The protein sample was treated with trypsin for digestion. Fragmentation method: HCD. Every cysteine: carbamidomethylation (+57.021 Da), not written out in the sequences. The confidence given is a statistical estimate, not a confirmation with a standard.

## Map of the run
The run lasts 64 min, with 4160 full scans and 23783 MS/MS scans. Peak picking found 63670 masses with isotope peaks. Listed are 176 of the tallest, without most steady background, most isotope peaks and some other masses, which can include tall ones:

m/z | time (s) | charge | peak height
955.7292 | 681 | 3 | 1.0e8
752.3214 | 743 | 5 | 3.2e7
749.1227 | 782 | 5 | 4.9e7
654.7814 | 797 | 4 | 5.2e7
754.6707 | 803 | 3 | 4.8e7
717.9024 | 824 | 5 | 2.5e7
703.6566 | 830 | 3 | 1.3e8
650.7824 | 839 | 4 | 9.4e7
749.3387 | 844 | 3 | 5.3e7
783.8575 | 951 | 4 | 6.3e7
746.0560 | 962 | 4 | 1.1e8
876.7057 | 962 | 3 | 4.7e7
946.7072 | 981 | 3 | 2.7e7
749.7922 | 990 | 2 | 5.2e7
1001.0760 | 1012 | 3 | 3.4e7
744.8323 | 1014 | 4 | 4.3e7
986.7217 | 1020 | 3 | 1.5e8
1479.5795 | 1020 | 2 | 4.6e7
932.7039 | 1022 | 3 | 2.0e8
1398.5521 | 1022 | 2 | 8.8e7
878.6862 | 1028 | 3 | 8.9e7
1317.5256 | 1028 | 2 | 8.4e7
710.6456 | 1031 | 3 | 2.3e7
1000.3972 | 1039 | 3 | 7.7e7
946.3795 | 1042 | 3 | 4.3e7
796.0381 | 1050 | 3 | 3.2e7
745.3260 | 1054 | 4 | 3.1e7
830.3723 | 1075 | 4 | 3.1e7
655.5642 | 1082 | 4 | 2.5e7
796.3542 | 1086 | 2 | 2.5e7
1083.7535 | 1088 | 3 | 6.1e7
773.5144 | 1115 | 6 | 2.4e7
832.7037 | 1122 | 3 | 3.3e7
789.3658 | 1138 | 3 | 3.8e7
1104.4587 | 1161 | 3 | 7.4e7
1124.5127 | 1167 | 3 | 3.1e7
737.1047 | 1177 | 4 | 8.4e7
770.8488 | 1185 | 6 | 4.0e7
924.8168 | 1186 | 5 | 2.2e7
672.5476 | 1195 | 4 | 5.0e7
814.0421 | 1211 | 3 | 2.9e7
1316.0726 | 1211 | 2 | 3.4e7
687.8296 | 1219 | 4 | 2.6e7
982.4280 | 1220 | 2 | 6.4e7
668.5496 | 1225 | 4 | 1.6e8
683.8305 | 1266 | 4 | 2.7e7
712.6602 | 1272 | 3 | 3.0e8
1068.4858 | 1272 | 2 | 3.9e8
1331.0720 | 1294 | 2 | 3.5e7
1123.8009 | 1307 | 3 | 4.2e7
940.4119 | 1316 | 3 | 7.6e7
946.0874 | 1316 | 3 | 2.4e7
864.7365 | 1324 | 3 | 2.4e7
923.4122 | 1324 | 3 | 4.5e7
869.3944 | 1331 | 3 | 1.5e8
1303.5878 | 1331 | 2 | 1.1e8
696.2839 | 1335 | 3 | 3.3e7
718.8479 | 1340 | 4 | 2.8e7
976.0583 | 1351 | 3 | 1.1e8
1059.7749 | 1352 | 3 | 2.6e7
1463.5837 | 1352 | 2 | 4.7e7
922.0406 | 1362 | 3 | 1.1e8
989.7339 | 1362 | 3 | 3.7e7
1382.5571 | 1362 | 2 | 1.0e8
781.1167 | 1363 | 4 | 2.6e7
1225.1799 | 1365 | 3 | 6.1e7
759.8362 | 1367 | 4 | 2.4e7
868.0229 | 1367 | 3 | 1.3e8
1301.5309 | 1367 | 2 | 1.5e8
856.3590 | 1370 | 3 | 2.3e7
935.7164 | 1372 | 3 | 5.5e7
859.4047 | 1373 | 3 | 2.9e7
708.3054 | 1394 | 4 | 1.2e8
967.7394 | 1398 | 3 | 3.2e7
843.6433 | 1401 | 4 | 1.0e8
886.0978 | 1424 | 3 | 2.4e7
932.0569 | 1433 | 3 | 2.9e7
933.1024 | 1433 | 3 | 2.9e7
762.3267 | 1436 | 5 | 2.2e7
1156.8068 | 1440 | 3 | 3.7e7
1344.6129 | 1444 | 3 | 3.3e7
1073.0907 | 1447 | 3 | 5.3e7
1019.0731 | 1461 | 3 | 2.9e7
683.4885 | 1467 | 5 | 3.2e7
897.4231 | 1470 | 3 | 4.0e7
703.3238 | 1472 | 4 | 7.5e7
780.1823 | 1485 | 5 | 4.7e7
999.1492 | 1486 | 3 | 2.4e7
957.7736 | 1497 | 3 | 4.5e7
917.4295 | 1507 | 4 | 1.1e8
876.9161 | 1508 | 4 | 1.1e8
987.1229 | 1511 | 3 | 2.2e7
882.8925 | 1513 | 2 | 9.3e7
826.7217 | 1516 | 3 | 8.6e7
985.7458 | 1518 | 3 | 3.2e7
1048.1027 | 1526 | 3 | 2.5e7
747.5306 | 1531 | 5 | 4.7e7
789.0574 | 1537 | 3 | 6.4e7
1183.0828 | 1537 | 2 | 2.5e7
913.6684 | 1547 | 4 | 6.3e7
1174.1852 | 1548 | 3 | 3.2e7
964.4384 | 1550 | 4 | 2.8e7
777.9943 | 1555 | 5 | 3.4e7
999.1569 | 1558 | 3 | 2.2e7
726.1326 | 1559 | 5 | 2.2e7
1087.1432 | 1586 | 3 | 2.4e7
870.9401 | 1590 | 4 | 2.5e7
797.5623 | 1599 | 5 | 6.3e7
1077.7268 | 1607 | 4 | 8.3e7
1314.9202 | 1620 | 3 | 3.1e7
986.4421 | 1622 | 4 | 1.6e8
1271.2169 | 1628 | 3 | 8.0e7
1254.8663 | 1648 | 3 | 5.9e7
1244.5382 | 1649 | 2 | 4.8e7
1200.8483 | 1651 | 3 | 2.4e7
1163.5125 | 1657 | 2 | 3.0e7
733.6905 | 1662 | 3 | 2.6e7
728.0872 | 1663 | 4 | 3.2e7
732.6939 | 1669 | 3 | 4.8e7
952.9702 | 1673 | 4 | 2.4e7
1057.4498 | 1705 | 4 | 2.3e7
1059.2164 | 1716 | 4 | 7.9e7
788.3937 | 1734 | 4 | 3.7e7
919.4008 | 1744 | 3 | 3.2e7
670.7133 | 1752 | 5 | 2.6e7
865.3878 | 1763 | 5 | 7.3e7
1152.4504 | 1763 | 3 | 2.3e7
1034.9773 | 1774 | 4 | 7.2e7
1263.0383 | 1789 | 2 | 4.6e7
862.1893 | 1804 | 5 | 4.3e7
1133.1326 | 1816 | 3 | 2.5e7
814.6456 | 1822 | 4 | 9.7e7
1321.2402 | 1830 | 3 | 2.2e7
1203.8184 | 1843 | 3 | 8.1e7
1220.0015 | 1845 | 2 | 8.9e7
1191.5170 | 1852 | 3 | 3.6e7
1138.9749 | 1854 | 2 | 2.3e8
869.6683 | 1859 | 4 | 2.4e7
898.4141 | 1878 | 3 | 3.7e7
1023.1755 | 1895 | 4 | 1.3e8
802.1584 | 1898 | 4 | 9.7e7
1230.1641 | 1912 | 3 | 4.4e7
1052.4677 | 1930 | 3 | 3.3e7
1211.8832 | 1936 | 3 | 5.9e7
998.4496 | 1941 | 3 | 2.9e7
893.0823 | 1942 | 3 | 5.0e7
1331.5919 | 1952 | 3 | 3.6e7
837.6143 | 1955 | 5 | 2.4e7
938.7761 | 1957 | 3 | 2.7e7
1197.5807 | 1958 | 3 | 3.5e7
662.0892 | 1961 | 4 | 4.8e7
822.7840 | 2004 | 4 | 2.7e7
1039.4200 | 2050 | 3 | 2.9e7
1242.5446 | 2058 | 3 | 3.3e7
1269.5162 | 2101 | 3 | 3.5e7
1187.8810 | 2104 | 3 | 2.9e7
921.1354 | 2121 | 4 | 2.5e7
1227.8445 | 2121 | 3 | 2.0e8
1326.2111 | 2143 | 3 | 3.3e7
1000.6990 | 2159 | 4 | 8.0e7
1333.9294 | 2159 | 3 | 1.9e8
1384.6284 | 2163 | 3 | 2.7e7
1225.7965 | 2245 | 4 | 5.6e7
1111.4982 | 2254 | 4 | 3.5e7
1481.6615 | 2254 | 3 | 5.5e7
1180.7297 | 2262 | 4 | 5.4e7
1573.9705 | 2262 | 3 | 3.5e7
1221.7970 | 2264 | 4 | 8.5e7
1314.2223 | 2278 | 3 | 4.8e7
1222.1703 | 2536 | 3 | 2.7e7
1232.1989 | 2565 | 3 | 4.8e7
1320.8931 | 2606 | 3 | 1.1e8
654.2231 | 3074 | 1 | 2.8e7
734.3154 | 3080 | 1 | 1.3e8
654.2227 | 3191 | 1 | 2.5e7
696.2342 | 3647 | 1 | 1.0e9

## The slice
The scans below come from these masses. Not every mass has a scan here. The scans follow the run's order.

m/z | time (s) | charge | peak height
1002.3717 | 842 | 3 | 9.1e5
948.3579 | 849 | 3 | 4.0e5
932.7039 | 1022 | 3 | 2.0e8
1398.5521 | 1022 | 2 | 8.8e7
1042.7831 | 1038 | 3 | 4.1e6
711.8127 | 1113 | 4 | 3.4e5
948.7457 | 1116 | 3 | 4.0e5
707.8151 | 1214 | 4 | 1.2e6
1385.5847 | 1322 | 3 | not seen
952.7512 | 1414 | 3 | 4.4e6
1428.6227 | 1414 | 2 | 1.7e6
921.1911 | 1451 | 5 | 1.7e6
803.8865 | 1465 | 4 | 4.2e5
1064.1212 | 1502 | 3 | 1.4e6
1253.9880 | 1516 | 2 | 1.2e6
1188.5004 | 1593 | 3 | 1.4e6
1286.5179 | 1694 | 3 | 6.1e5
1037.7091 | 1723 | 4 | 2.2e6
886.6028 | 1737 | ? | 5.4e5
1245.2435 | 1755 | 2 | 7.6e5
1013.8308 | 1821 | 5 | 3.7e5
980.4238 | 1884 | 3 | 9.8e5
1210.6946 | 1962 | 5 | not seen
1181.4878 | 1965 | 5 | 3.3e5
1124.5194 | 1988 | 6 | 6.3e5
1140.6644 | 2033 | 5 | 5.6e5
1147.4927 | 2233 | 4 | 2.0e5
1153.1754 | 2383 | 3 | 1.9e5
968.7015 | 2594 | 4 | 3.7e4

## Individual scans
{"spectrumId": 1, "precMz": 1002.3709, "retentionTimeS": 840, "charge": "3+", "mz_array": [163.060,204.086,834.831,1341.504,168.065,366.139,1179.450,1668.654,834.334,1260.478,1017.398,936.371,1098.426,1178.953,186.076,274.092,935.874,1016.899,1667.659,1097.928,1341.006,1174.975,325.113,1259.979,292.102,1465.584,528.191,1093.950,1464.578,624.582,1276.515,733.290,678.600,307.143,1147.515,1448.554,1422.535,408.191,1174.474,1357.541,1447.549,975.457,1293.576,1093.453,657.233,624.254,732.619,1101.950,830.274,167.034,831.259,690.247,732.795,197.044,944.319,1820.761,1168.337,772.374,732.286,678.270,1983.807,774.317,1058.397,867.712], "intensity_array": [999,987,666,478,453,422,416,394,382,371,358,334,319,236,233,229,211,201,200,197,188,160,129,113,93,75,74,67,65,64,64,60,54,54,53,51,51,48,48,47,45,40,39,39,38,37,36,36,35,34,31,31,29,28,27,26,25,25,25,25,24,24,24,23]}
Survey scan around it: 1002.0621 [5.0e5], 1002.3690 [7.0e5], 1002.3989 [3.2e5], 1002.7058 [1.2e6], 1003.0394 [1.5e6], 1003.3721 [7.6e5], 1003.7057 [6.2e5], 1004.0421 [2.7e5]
What it could be:
  DSCESNHNITCK plus an N-glycan near 1541 Da; its composition is open, 90%
Annotated peaks:
- HexNAc-2H2O, 168.065
- HexNAc-H2O, 186.076
- HexNAc, 204.086
- y2, 307.143
- HexHexNAc, 366.139
- y3, 408.191
- Hex2HexNAc, 528.191
- Y2+++, 624.254
- Y3+++, 678.270
- Y3+++ iso1, 678.600
- Y4+++, 732.286
- Y4+++ iso1, 732.619
- Y0++, 732.795
- y6, 772.374
- b7, 830.274
- Y1++, 834.334
- Y1++ iso1, 834.831
- Y2++, 935.874
- Y2++ iso1, 936.371
- b8, 944.319
- Y3++, 1016.899
- Y3++ iso1, 1017.398
- Y4++, 1097.928
- Y4++ iso1, 1098.426
- Y5++, 1178.953
- Y5++ iso1, 1179.450
- Y0, 1464.578
- Y0 iso1, 1465.584
- Y1, 1667.659
- Y1 iso1, 1668.654

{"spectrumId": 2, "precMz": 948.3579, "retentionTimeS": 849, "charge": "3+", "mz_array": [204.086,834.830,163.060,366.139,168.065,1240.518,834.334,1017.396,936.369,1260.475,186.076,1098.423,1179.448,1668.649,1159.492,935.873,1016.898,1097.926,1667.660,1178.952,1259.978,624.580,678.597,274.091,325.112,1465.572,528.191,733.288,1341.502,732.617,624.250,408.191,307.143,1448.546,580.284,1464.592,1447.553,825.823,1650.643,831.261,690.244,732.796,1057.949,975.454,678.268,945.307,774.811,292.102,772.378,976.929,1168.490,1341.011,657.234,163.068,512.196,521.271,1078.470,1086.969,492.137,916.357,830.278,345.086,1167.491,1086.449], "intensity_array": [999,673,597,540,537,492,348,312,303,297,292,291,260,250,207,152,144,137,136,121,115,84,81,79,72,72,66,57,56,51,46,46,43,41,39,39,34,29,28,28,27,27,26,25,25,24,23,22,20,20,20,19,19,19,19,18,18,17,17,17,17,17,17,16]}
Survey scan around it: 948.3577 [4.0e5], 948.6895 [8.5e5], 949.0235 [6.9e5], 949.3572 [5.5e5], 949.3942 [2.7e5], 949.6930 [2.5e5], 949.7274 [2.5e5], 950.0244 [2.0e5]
What it could be:
  DSCESNHNITCK plus an N-glycan near 1378 Da; its composition is open, 90%
Annotated peaks:
- HexNAc-2H2O, 168.065
- HexNAc-H2O, 186.076
- HexNAc, 204.086
- y2, 307.143
- b3-H2O, 345.086
- HexHexNAc, 366.139
- y3, 408.191
- b4, 492.137
- y4, 521.271
- Hex2HexNAc, 528.191
- Y2+++, 624.250
- Y2+++ iso1, 624.580
- Y3+++, 678.268
- Y0++, 732.796
- y6, 772.378
- b7, 830.278
- Y1++, 834.334
- Y1++ iso1, 834.830
- Y2++, 935.873
- Y2++ iso1, 936.369
- Y3++, 1016.898
- Y3++ iso1, 1017.396
- Y4++, 1097.926
- Y4++ iso1, 1098.423
- Y5++, 1178.952
- Y5++ iso1, 1179.448
- Y0, 1464.592
- Y1, 1667.660
- Y1 iso1, 1668.649

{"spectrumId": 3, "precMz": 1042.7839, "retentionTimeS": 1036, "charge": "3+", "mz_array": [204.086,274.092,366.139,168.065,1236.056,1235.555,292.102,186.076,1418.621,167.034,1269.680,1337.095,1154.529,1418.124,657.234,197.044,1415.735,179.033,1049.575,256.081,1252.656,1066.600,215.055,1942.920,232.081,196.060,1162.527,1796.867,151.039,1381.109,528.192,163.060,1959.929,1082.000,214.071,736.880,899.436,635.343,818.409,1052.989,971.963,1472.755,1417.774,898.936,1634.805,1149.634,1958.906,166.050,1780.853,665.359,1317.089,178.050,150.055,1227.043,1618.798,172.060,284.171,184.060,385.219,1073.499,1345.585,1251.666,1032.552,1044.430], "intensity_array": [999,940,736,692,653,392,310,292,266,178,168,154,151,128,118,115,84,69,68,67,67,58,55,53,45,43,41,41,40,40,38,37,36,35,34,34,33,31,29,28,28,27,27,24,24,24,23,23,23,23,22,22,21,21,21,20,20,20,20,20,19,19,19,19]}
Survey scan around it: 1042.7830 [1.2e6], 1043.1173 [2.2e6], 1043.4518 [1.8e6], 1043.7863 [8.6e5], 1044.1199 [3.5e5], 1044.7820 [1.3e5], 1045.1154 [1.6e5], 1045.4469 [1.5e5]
What it could be:
  QVIQN[Glycan:HexNAc4Hex5Fuc1NeuAc1]VTHK, 90%
Annotated peaks:
- HexNAc-2H2O, 168.065
- HexNAc-H2O, 186.076
- HexNAc, 204.086
- NeuAc-H2O, 274.092
- y2, 284.171
- NeuAc, 292.102
- HexHexNAc, 366.139
- y3, 385.219
- Hex2HexNAc, 528.192
- Y1++, 635.343
- HexHexNAcNeuAc, 657.234
- b6-NH3, 665.359
- Y2++, 736.880
- Y4++, 898.936
- Y4++ iso1, 899.436
- Y0, 1066.600
- Y1, 1269.680
- Y1+Fuc, 1415.735
- Y2, 1472.755
- Y2+Fuc, 1618.798
- Y3, 1634.805
- Y4, 1796.867
- Y5, 1958.906

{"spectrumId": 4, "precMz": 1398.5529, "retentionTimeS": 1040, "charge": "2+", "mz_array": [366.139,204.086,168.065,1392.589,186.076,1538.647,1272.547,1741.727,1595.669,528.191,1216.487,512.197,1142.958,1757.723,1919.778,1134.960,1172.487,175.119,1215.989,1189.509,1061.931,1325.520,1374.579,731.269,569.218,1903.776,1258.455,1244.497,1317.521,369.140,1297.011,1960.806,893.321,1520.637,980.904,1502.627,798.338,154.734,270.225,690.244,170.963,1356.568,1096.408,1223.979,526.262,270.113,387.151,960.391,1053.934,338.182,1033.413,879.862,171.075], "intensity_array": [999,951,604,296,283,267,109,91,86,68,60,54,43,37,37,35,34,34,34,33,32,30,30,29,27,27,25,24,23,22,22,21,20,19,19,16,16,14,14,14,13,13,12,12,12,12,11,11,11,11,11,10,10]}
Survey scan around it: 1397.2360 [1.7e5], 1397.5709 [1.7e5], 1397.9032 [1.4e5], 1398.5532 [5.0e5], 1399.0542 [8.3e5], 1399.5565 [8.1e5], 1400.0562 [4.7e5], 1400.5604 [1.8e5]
What it could be:
  EEQYN[Glycan:HexNAc4Hex4Fuc1]STYR, 90%
Annotated peaks:
- HexNAc-2H2O, 168.065
- y1, 175.119
- HexNAc-H2O, 186.076
- HexNAc, 204.086
- y2, 338.182
- HexHexNAc, 366.139
- b3-H2O, 369.140
- b3, 387.151
- HexHexNAcFuc, 512.197
- y4, 526.262
- Hex2HexNAc, 528.191
- Y2++, 798.338
- Y4++, 960.391
- Y0, 1189.509
- Y1, 1392.589
- Y1+Fuc, 1538.647
- Y2, 1595.669
- Y2+Fuc, 1741.727
- Y3, 1757.723
- Y4, 1919.778

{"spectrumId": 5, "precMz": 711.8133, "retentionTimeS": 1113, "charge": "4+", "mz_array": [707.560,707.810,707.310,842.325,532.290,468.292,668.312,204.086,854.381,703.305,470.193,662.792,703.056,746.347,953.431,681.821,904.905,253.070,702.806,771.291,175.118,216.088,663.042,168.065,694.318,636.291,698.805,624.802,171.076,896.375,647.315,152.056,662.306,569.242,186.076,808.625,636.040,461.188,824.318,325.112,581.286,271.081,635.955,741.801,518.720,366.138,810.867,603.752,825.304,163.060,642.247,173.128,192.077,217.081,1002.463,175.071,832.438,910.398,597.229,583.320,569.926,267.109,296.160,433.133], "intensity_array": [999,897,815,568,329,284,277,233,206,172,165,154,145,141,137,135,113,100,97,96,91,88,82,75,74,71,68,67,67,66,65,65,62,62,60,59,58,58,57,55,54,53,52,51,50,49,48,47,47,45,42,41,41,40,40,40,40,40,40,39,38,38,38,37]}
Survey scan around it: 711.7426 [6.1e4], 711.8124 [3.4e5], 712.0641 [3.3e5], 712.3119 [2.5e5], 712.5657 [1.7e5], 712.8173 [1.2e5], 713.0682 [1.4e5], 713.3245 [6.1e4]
What it could be:
  SSTDNHEAPPTSEENSSNQGKDPM[Oxidation]IR, 99%
Annotated peaks:
- b2, 175.071
- y1, 175.118
- internal TD, 217.081
- internal HE, 267.109
- internal PPT, 296.160
- b9-H2O++, 461.188
- y4-CH4SO, 468.292
- b9++, 470.193
- b10++, 518.720
- y4, 532.290
- b11++, 569.242
- y15+++, 569.926
- y10++, 581.286
- y5-CH4SO, 583.320
- b12-H2O++, 603.752
- y11++, 624.802
- y17+++, 635.955
- y17+++ iso1, 636.291
- b6, 642.247
- y5, 647.315
- y18+++, 668.312
- y12++, 681.821
- prec-H2O++++, 707.310
- prec-NH3++++, 707.560
- prec-NH3++++ iso1, 707.810
- b14++, 741.801
- y13++, 746.347
- b7, 771.291
- y14++, 810.867
- b8-H2O, 824.318
- b8-NH3, 825.304
- y7, 832.438
- b8, 842.325
- y15++, 854.381
- y16++, 904.905
- y17++, 953.431

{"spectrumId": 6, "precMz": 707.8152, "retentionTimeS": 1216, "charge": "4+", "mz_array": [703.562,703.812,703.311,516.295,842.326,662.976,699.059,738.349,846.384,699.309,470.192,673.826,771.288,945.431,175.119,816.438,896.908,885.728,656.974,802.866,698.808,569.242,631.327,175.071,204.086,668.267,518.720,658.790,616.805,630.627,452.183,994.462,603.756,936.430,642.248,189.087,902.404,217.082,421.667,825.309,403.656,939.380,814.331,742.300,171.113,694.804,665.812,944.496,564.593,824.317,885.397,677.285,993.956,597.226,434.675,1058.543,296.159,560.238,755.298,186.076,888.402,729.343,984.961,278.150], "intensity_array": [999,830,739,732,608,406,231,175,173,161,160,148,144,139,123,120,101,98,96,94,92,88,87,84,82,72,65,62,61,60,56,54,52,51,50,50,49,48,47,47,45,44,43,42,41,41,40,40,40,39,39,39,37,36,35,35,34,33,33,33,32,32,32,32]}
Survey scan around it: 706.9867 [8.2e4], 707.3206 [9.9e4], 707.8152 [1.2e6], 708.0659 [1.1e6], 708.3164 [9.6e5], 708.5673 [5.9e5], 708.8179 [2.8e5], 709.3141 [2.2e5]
Relative to scan 5, this peptide measures about 15.99 Da lighter. The peaks in common include that scan's b2, b6, b7, b8, b9++, b10++, b11++ and y1. Shifted by that mass, divided by the ion's charge: scan 5's y4 to 516.295, y5 to 631.327, y7 to 816.438, y11++ to 616.805, y12++ to 673.826.
What it could be:
  SSTDNHEAPPTSEENSSNQGKDPMIR, 99%
Annotated peaks:
- b2, 175.071
- y1, 175.119
- internal ST, 189.087
- internal TD, 217.082
- internal PPT-H2O, 278.150
- internal PPT, 296.159
- b8++, 421.667
- b9++, 470.192
- y4, 516.295
- b10++, 518.720
- b11-H2O++, 560.238
- y15+++, 564.593
- b11++, 569.242
- b12-H2O++, 603.756
- y11++, 616.805
- y17+++, 630.627
- y5, 631.327
- b6, 642.248
- y18+++, 662.976
- y12++, 673.826
- b13++, 677.285
- prec-H2O++++, 703.311
- prec-NH3++++, 703.562
- prec-NH3++++ iso1, 703.812
- y13-H2O++, 729.343
- y13++, 738.349
- b7, 771.288
- y14++, 802.866
- a8, 814.331
- y7, 816.438
- b8-H2O, 824.317
- b8, 842.326
- y15++, 846.384
- y16-NH3++, 888.402
- y16++, 896.908
- y17-H2O++, 936.430
- b9, 939.380
- y8, 944.496
- y17++, 945.431
- y18-H2O++, 984.961
- y18++, 993.956
- y18++ iso1, 994.462
- y9, 1058.543

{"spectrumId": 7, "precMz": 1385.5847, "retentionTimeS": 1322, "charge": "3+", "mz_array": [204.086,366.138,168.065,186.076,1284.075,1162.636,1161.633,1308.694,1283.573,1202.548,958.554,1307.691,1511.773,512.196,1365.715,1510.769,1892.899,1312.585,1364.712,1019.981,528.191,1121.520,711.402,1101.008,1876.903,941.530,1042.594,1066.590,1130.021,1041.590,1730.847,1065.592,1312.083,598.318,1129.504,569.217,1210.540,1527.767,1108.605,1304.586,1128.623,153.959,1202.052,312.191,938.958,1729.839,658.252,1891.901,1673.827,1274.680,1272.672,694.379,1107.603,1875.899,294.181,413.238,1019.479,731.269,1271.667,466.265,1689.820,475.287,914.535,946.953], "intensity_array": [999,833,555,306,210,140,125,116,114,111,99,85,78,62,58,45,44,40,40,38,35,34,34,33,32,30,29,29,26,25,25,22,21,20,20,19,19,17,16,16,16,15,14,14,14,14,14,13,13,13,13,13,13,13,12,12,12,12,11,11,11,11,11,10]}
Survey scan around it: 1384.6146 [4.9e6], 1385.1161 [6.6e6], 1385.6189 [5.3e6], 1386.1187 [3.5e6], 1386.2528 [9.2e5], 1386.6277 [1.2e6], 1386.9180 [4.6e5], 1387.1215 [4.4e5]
What it could be:
  TPLTANITK with an N-glycan of about 3194 Da, composition not settled, taking the precursor as the M+2 isotope peak, 90%
Annotated peaks:
- HexNAc-2H2O, 168.065
- HexNAc-H2O, 186.076
- HexNAc, 204.086
- b3-H2O, 294.181
- b3, 312.191
- HexHexNAc, 366.138
- b4, 413.238
- b5-H2O, 466.265
- y4, 475.287
- HexHexNAcFuc, 512.196
- Hex2HexNAc, 528.191
- b6, 598.318
- b7-NH3, 694.379
- b7, 711.402
- Y0, 958.554
- Y1, 1161.633
- Y1 iso1, 1162.636
- Y1+Fuc, 1307.691
- Y1+Fuc iso1, 1308.694
- Y2, 1364.712
- Y2 iso1, 1365.715
- Y2+Fuc, 1510.769
- Y2+Fuc iso1, 1511.773

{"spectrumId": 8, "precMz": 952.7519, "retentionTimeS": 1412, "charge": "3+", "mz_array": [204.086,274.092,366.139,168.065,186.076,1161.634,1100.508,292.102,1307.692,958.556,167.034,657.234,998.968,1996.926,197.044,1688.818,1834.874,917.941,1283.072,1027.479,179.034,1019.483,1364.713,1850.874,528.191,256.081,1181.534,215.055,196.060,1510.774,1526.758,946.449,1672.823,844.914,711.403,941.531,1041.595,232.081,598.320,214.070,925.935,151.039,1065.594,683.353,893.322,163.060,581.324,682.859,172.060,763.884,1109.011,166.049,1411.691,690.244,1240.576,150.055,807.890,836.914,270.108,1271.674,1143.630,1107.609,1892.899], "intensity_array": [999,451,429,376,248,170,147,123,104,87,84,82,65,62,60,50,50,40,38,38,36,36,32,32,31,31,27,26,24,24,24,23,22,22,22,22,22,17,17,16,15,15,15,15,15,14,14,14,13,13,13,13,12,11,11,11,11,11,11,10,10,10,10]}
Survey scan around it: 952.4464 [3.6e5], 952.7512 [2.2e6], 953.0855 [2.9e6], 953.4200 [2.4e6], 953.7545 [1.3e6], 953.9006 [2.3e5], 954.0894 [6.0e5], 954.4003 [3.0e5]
What it could be:
  TPLTAN[Glycan:HexNAc4Hex4Fuc1NeuAc1]ITK, 90%
Annotated peaks:
- HexNAc-2H2O, 168.065
- HexNAc-H2O, 186.076
- HexNAc, 204.086
- NeuAc-H2O, 274.092
- NeuAc, 292.102
- HexHexNAc, 366.139
- Hex2HexNAc, 528.191
- Y1++, 581.324
- b6, 598.320
- HexHexNAcNeuAc, 657.234
- Y2++, 682.859
- b7, 711.403
- Y3++, 763.884
- Y4++, 844.914
- Y5++, 925.935
- Y0, 958.556
- Y1, 1161.634
- Y1+Fuc, 1307.692
- Y2, 1364.713
- Y2+Fuc, 1510.774
- Y3, 1526.758
- Y4, 1688.818
- Y5, 1850.874

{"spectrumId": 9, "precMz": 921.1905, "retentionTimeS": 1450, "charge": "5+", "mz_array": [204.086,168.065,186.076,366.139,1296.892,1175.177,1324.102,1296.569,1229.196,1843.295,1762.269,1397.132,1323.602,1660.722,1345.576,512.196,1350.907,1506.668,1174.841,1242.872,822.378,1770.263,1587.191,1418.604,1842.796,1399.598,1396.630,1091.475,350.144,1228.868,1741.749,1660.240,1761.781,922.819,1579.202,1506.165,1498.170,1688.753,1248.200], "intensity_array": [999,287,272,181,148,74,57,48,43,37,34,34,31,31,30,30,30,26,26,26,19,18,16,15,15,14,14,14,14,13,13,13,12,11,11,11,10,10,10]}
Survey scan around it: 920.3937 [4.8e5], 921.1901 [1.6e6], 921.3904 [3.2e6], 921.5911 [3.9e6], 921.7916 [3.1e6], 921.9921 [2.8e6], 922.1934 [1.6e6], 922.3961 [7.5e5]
What it could be: no confident match

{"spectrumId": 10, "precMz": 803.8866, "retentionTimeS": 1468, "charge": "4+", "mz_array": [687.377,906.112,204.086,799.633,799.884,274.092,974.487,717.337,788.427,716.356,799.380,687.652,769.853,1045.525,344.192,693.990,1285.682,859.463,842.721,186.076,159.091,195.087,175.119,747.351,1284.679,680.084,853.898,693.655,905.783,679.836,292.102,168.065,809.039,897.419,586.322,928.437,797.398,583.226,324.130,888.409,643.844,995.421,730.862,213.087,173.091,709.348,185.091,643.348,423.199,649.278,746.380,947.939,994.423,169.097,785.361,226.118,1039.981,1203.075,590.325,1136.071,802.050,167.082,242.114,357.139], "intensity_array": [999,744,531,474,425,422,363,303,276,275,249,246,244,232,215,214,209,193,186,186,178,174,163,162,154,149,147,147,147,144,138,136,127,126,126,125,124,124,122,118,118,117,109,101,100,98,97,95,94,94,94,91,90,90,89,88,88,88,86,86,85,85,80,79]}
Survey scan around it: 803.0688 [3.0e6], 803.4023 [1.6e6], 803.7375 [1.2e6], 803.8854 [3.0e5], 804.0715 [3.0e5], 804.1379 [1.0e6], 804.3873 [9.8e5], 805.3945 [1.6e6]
What it could be:
  SDSRPAMAP[Oxidation]GSSHLGAPASTTTAADATPSGSLAR, 65%
  SDSRPAM[Oxidation]APGSSHLGAPASTTTAADATPSGSLAR, 15%
Annotated peaks, assuming the first:
- y1, 175.119
- internal GAP, 226.118
- internal AP[Oxidation]G, 242.114
- y7++, 344.192
- y6, 590.325
- b13++, 649.278
- y7, 687.377
- b16++, 769.853
- b25+++, 785.361
- y8, 788.427
- prec-H2O++++, 799.380
- prec-NH3++++, 799.633
- prec-NH3++++ iso1, 799.884
- b26+++, 809.039
- b27+++, 842.721
- b18++, 853.898
- y9, 859.463
- b19-H2O++, 888.409
- b19++, 897.419
- b20++, 947.939
- y10, 974.487
- b22-H2O++, 1039.981
- y11, 1045.525

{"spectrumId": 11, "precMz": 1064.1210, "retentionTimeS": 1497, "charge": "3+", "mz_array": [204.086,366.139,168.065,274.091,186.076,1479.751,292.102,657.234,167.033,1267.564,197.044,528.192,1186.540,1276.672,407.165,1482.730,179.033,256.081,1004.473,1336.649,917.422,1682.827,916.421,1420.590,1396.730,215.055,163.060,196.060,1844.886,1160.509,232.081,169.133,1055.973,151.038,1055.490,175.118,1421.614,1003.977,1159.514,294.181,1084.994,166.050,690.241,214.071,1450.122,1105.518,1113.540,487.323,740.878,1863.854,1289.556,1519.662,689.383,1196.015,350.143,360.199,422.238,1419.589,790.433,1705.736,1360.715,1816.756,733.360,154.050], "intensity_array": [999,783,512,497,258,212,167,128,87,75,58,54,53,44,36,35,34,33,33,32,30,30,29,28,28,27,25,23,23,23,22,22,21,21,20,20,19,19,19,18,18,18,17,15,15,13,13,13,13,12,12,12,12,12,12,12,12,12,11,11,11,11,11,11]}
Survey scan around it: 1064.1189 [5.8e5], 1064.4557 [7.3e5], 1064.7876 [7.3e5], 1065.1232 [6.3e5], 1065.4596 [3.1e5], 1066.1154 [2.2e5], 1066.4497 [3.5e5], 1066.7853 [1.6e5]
What it could be:
  ITSN[Glycan:HexNAc4Hex5NeuAc1]ATSDLNIK, 90%
Annotated peaks:
- HexNAc-2H2O, 168.065
- HexNAc-H2O, 186.076
- HexNAc, 204.086
- NeuAc-H2O, 274.091
- NeuAc, 292.102
- HexHexNAc, 366.139
- y8-H2O++, 422.238
- y4, 487.323
- Hex2HexNAc, 528.192
- HexHexNAcNeuAc, 657.234
- y6, 689.383
- y7, 790.433
- Y4++, 1003.977
- Y4++ iso1, 1004.473
- Y5++, 1084.994
- b11-NH3, 1113.540
- Y0, 1276.672
- Y1, 1479.751
- Y2, 1682.827
- Y3, 1844.886

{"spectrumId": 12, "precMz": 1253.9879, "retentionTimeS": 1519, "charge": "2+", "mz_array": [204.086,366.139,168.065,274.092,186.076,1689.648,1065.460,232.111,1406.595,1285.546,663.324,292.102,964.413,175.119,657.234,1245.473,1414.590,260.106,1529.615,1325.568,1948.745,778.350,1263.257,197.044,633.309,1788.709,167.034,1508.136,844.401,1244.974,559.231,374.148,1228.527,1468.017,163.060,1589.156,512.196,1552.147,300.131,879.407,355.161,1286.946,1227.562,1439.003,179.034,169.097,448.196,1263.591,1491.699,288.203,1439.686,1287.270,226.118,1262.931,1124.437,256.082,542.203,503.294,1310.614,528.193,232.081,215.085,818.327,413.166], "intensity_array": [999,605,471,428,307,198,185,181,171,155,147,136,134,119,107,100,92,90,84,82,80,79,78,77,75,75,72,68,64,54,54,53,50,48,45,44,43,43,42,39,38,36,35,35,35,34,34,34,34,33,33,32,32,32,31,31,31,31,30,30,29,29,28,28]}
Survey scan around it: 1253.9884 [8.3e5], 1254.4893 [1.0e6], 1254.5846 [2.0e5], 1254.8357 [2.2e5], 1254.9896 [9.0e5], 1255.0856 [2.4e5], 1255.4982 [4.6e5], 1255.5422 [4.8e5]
What it could be:
  CVNGQCVCDEGYTGEDCSQLR, 99%
Annotated peaks:
- y1, 175.119
- a2, 232.111
- b2, 260.106
- y2, 288.203
- internal NGQ, 300.131
- b3, 374.148
- y4, 503.294
- b5-NH3, 542.203
- b5, 559.231
- y5, 663.324
- y6, 778.350
- b7, 818.327
- y8, 964.413
- y9, 1065.460
- y19++, 1124.437
- y10, 1228.527
- prec-H2O++, 1244.974
- prec-NH3++, 1245.473
- y11, 1285.546
- y12, 1414.590
- y13, 1529.615
- y14, 1689.648
- y15, 1788.709
- y16, 1948.745

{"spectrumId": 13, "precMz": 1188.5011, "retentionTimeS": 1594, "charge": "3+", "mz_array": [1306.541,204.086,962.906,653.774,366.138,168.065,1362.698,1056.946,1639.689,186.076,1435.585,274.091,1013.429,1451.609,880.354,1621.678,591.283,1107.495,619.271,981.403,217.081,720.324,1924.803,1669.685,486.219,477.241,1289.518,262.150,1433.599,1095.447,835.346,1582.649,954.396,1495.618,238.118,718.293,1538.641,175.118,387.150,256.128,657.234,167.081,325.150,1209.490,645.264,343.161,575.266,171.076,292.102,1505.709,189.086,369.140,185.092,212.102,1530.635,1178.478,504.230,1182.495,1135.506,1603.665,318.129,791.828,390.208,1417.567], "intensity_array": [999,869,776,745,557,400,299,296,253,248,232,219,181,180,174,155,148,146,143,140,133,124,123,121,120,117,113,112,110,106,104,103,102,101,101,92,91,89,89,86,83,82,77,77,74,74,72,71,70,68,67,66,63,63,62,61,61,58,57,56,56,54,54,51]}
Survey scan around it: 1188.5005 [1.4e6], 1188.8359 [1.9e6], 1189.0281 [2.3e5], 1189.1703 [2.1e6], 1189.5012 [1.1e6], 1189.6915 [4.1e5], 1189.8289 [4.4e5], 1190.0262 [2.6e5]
What it could be:
  SETSVAN[Deamidated]GSQSESSVSTPSASFEPNNTCENSQSR, 95%
Annotated peaks:
- internal PS-H2O, 167.081
- y1, 175.118
- internal PS, 185.092
- a2, 189.086
- internal PN, 212.102
- b2, 217.081
- internal PSA-H2O, 238.118
- internal PSA, 256.128
- y2, 262.150
- b3, 318.129
- internal VAN[Deamidated]G, 343.161
- b4-H2O, 387.150
- y3, 390.208
- y4, 477.241
- b5-H2O, 486.219
- b5, 504.230
- b6, 575.266
- y5, 591.283
- internal PSASFE, 619.271
- y11-NH3++, 645.264
- y11++, 653.774
- y12++, 718.293
- y6, 720.324
- y13++, 791.828
- y14++, 835.346
- y7, 880.354
- y17-NH3++, 954.396
- y17++, 962.906
- y8, 981.403
- y18++, 1013.429
- y19++, 1056.946
- y9, 1095.447
- b12, 1178.478
- prec-H2O+++, 1182.495
- y10, 1209.490
- y11-NH3, 1289.518
- y11, 1306.541
- y12-H2O, 1417.567
- b15-H2O, 1433.599
- y12, 1435.585
- b15, 1451.609
- y29++, 1530.635
- b16, 1538.641
- y13, 1582.649
- b17-H2O, 1621.678
- b17, 1639.689
- y14, 1669.685
- y17, 1924.803

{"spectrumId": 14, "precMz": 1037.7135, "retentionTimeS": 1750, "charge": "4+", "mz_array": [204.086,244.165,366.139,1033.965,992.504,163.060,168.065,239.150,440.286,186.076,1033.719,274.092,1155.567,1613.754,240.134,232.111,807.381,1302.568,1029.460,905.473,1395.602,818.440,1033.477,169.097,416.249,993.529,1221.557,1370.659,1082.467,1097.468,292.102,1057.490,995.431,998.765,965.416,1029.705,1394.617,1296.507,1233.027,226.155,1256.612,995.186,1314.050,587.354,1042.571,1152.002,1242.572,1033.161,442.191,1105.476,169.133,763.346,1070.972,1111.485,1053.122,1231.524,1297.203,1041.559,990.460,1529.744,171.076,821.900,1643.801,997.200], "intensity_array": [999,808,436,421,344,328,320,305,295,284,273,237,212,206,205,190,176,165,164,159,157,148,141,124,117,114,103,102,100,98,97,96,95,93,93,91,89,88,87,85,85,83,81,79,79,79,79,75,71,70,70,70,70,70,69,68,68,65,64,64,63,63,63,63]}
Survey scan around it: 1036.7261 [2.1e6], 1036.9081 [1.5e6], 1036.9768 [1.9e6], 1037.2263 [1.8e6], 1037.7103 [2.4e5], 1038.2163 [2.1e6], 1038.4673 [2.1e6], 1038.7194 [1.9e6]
What it could be:
  [Gln->pyro-Glu]-QKPATETSM[Oxidation]NTASHSLCEQTM[Oxidation]VNSENTYSSGSSFPVPK, 90%
Annotated peaks:
- b3++, 169.097
- y2-H2O, 226.155
- b2, 240.134
- y2, 244.165
- y4, 440.286
- y5, 587.354
- y8, 818.440
- y9, 905.473
- y10, 992.504
- y11, 1155.567
- y22++, 1233.027
- y12, 1256.612
- y13, 1370.659

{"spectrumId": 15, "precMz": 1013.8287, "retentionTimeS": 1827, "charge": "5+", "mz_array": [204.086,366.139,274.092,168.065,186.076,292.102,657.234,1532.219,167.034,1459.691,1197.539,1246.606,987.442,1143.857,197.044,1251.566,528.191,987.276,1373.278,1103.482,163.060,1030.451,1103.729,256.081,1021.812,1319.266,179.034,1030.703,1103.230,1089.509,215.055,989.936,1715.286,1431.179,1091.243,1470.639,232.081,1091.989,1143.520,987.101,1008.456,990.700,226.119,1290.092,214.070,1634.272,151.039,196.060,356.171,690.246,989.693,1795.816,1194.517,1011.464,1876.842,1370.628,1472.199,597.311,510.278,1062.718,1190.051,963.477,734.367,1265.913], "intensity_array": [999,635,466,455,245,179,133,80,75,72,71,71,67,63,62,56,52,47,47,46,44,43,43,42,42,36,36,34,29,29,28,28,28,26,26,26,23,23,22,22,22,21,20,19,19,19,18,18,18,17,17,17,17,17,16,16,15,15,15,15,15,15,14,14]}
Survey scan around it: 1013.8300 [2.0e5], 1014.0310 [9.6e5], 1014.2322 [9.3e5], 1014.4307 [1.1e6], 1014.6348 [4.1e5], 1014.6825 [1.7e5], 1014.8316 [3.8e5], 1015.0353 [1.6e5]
What it could be:
  AFHYN[Glycan:HexNAc4Hex5NeuAc2]VSSHGCQLLPWTQHSPHTR, 90%
Annotated peaks:
- HexNAc-2H2O, 168.065
- HexNAc-H2O, 186.076
- HexNAc, 204.086
- NeuAc-H2O, 274.092
- NeuAc, 292.102
- b3, 356.171
- HexHexNAc, 366.139
- y4, 510.278
- Hex2HexNAc, 528.191
- y5, 597.311
- HexHexNAcNeuAc, 657.234
- y6, 734.367
- y8, 963.477
- Y1+++, 1021.812
- Y2+++, 1089.509
- Y3+++, 1143.520
- Y3+++ iso1, 1143.857
- Y4+++, 1197.539
- y10, 1246.606
- Y5+++, 1251.566
- Y1++, 1532.219
- Y4++, 1795.816
- Y5++, 1876.842

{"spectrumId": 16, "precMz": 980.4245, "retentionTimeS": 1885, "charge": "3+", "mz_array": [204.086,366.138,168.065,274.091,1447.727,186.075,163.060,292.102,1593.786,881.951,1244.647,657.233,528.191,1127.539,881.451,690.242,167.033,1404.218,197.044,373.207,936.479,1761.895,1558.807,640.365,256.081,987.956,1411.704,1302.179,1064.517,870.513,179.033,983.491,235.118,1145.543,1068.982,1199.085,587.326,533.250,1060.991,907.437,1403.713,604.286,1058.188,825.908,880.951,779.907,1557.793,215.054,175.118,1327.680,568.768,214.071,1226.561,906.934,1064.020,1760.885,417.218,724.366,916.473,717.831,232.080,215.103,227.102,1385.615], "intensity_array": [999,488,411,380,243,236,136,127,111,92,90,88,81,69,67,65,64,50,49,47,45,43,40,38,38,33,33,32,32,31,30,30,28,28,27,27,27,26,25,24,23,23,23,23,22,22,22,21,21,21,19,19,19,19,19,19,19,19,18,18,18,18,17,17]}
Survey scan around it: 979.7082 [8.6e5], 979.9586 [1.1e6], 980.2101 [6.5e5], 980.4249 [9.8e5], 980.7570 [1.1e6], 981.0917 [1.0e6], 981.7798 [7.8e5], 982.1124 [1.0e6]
What it could be:
  N[Glycan:HexNAc3Hex4Fuc1NeuAc1]LTFEGPLPEK, 90%
Annotated peaks:
- HexNAc-2H2O, 168.065
- HexNAc-H2O, 186.075
- HexNAc, 204.086
- internal PE, 227.102
- NeuAc-H2O, 274.091
- NeuAc, 292.102
- HexHexNAc, 366.138
- y3, 373.207
- Hex2HexNAc, 528.191
- y6, 640.365
- HexHexNAcNeuAc, 657.233
- Y1++, 724.366
- Y2++, 825.908
- Y3++, 906.934
- Y3++ iso1, 907.437
- y8, 916.473
- Y4++, 987.956
- Y5++, 1068.982
- Y0, 1244.647
- Y1, 1447.727
- Y1+Fuc, 1593.786

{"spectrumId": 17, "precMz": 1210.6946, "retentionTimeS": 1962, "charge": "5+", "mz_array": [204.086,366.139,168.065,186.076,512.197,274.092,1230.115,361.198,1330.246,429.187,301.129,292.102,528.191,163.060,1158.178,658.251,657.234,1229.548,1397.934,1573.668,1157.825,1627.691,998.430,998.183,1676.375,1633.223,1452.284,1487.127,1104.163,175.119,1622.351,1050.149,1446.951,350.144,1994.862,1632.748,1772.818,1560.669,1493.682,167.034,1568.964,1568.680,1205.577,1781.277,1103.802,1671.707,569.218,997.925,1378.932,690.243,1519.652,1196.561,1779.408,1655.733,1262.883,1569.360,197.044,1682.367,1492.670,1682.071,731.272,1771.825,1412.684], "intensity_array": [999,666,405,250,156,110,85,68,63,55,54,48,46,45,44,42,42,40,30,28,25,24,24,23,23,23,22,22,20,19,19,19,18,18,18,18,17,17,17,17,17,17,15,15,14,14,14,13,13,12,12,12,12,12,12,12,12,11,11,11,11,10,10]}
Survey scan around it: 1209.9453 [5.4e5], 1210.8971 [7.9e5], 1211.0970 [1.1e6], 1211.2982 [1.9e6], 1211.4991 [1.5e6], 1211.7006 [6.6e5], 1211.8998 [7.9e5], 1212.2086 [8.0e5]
What it could be: unknown

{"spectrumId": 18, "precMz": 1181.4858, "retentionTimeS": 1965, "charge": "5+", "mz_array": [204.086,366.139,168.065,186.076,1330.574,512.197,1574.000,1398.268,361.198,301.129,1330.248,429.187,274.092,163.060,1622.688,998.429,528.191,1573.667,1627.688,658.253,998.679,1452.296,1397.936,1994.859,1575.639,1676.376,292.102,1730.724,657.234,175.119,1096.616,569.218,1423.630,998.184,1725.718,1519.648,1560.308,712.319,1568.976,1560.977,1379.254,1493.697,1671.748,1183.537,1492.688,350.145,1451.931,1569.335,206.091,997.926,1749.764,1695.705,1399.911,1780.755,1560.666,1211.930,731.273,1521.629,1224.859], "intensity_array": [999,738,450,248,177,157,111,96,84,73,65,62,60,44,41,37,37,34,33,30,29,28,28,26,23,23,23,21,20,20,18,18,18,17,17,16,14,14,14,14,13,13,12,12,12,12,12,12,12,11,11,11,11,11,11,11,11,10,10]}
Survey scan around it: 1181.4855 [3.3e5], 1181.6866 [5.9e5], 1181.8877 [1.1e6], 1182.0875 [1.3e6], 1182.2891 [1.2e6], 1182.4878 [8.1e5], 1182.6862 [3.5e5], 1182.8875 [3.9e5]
What it could be: not identified

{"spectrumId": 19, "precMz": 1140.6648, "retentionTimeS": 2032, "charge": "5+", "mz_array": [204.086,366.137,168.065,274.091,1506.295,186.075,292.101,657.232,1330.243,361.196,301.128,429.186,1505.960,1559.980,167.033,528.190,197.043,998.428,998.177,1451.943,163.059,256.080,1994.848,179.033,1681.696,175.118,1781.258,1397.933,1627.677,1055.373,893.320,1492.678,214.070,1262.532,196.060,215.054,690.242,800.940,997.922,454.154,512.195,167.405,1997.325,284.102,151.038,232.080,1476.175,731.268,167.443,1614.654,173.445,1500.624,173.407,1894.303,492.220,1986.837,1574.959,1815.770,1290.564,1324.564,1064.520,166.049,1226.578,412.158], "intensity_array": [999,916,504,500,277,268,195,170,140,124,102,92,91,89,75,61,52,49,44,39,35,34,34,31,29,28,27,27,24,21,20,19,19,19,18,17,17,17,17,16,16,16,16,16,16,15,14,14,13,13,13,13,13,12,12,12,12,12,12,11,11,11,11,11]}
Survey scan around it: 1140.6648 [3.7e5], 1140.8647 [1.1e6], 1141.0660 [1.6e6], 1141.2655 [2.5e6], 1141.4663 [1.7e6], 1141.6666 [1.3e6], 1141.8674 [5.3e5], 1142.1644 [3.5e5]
What it could be: no confident match

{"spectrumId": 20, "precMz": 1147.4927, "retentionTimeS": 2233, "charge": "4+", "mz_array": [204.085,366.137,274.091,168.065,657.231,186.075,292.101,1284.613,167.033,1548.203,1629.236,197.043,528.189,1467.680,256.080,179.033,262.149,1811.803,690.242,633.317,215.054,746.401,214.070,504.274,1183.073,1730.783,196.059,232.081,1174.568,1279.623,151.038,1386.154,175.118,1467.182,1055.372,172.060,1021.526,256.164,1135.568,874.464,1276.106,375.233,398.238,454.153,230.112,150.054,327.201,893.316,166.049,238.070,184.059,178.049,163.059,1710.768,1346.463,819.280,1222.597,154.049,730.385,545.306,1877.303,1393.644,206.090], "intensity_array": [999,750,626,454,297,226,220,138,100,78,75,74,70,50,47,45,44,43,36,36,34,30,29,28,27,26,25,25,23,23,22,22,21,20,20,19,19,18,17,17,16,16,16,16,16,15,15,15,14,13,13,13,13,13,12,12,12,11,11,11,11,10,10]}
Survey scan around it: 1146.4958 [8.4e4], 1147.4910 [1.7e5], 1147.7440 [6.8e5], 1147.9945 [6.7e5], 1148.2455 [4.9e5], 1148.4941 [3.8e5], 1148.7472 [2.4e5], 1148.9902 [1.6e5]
What it could be:
  AALAAFNAQNNGSNFQLEEISR carrying about 2222 Da of N-glycan of unsettled composition, 90%
Annotated peaks:
- HexNAc-2H2O, 168.065
- y1, 175.118
- HexNAc-H2O, 186.075
- HexNAc, 204.085
- b3, 256.164
- y2, 262.149
- NeuAc-H2O, 274.091
- NeuAc, 292.101
- b4, 327.201
- HexHexNAc, 366.137
- y3, 375.233
- b5, 398.238
- y4, 504.274
- Hex2HexNAc, 528.189
- b6, 545.306
- y5, 633.317
- HexHexNAcNeuAc, 657.231
- b8, 730.385
- y6, 746.401
- y7, 874.464
- y8, 1021.526
- y9, 1135.568
- Y0++, 1183.073
- y10, 1222.597
- y11, 1279.623
- Y1++, 1284.613
- Y2++, 1386.154
- Y3++, 1467.182
- Y3++ iso1, 1467.680
- Y4++, 1548.203
- Y5++, 1629.236

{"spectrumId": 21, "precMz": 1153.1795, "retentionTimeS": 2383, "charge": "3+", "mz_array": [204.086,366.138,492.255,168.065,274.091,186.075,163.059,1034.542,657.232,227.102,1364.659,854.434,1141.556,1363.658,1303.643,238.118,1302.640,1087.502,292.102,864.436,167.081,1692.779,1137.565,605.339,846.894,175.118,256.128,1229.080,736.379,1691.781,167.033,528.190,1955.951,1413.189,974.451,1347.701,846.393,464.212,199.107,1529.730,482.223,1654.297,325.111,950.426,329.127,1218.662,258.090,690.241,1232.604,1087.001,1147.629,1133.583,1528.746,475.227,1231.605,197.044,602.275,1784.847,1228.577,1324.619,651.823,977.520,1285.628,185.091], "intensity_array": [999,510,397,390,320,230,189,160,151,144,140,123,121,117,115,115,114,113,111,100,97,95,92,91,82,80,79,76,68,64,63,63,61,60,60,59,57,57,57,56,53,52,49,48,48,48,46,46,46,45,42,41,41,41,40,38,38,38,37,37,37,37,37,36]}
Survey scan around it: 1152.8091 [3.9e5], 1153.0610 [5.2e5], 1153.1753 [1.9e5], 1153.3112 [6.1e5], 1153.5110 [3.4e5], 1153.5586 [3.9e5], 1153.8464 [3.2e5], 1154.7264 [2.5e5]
What it could be: unknown

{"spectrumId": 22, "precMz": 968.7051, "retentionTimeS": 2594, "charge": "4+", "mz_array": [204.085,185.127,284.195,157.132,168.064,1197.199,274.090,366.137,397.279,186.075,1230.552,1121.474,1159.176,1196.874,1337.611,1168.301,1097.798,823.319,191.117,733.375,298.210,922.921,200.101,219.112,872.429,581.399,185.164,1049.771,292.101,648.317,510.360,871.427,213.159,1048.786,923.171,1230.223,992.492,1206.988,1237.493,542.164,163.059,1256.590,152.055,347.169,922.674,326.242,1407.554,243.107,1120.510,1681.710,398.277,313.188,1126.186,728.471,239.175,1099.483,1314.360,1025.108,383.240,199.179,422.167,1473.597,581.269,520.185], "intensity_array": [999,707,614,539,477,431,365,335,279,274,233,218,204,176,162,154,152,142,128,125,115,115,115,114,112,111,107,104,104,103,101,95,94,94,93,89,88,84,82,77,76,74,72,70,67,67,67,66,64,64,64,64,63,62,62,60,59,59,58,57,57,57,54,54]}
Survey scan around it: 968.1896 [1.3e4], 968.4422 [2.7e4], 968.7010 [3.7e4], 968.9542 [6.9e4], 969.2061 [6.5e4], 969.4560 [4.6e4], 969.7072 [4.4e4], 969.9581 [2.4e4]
What it could be:
  YN[Deamidated]EVNITYSPSGLVTFIQRGTWNEKM[Oxidation]EYDQSGK, 15%
  YNEVN[Deamidated]ITYSPSGLVTFIQRGTWNEKM[Oxidation]EYDQSGK, 5%
  SNSGLATYSPPM[Oxidation]GPVSERKGSMISVMSSEGNADTPVSK, 5%
Annotated peaks, assuming the first:
- y15++, 922.921
- y10, 1230.552

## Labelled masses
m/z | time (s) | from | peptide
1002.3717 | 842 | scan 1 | DSCESNHNITCK plus an N-glycan near 1541 Da; its composition is open
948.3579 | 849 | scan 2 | DSCESNHNITCK with an N-glycan of about 1378 Da, composition not settled
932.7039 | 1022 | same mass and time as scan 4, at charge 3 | EEQYN[Glycan:HexNAc4Hex4Fuc1]STYR
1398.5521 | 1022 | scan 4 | EEQYN[Glycan:HexNAc4Hex4Fuc1]STYR
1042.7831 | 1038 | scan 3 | QVIQN[Glycan:HexNAc4Hex5Fuc1NeuAc1]VTHK
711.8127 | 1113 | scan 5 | SSTDNHEAPPTSEENSSNQGKDPM[Oxidation]IR
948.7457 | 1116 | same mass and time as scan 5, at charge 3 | SSTDNHEAPPTSEENSSNQGKDPM[Oxidation]IR
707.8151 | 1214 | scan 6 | SSTDNHEAPPTSEENSSNQGKDPMIR
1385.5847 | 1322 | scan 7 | TPLTANITK plus an N-glycan near 3194 Da; its composition is open, taking the precursor as the M+2 isotope peak
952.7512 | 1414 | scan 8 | TPLTAN[Glycan:HexNAc4Hex4Fuc1NeuAc1]ITK
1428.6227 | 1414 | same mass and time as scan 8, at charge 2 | TPLTAN[Glycan:HexNAc4Hex4Fuc1NeuAc1]ITK
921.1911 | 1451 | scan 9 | unknown
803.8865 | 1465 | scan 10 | SDSRPAMAP[Oxidation]GSSHLGAPASTTTAADATPSGSLAR (site uncertain)
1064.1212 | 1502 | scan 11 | ITSN[Glycan:HexNAc4Hex5NeuAc1]ATSDLNIK
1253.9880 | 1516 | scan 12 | CVNGQCVCDEGYTGEDCSQLR
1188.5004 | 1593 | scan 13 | SETSVAN[Deamidated]GSQSESSVSTPSASFEPNNTCENSQSR
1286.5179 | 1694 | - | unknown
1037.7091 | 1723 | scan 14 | [Gln->pyro-Glu]-QKPATETSM[Oxidation]NTASHSLCEQTM[Oxidation]VNSENTYSSGSSFPVPK
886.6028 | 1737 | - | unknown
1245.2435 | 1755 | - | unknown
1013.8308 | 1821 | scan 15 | AFHYN[Glycan:HexNAc4Hex5NeuAc2]VSSHGCQLLPWTQHSPHTR
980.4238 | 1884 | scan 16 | N[Glycan:HexNAc3Hex4Fuc1NeuAc1]LTFEGPLPEK
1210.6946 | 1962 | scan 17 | unknown
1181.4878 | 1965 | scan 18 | unknown
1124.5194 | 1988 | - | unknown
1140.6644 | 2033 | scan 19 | unknown
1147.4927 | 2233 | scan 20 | AALAAFNAQNNGSNFQLEEISR, glycosylated (about 2222 Da of glycan, composition uncertain)
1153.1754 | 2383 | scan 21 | unknown
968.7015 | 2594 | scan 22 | YN[Deamidated]EVNITYSPSGLVTFIQRGTWNEKM[Oxidation]EYDQSGK (only a guess)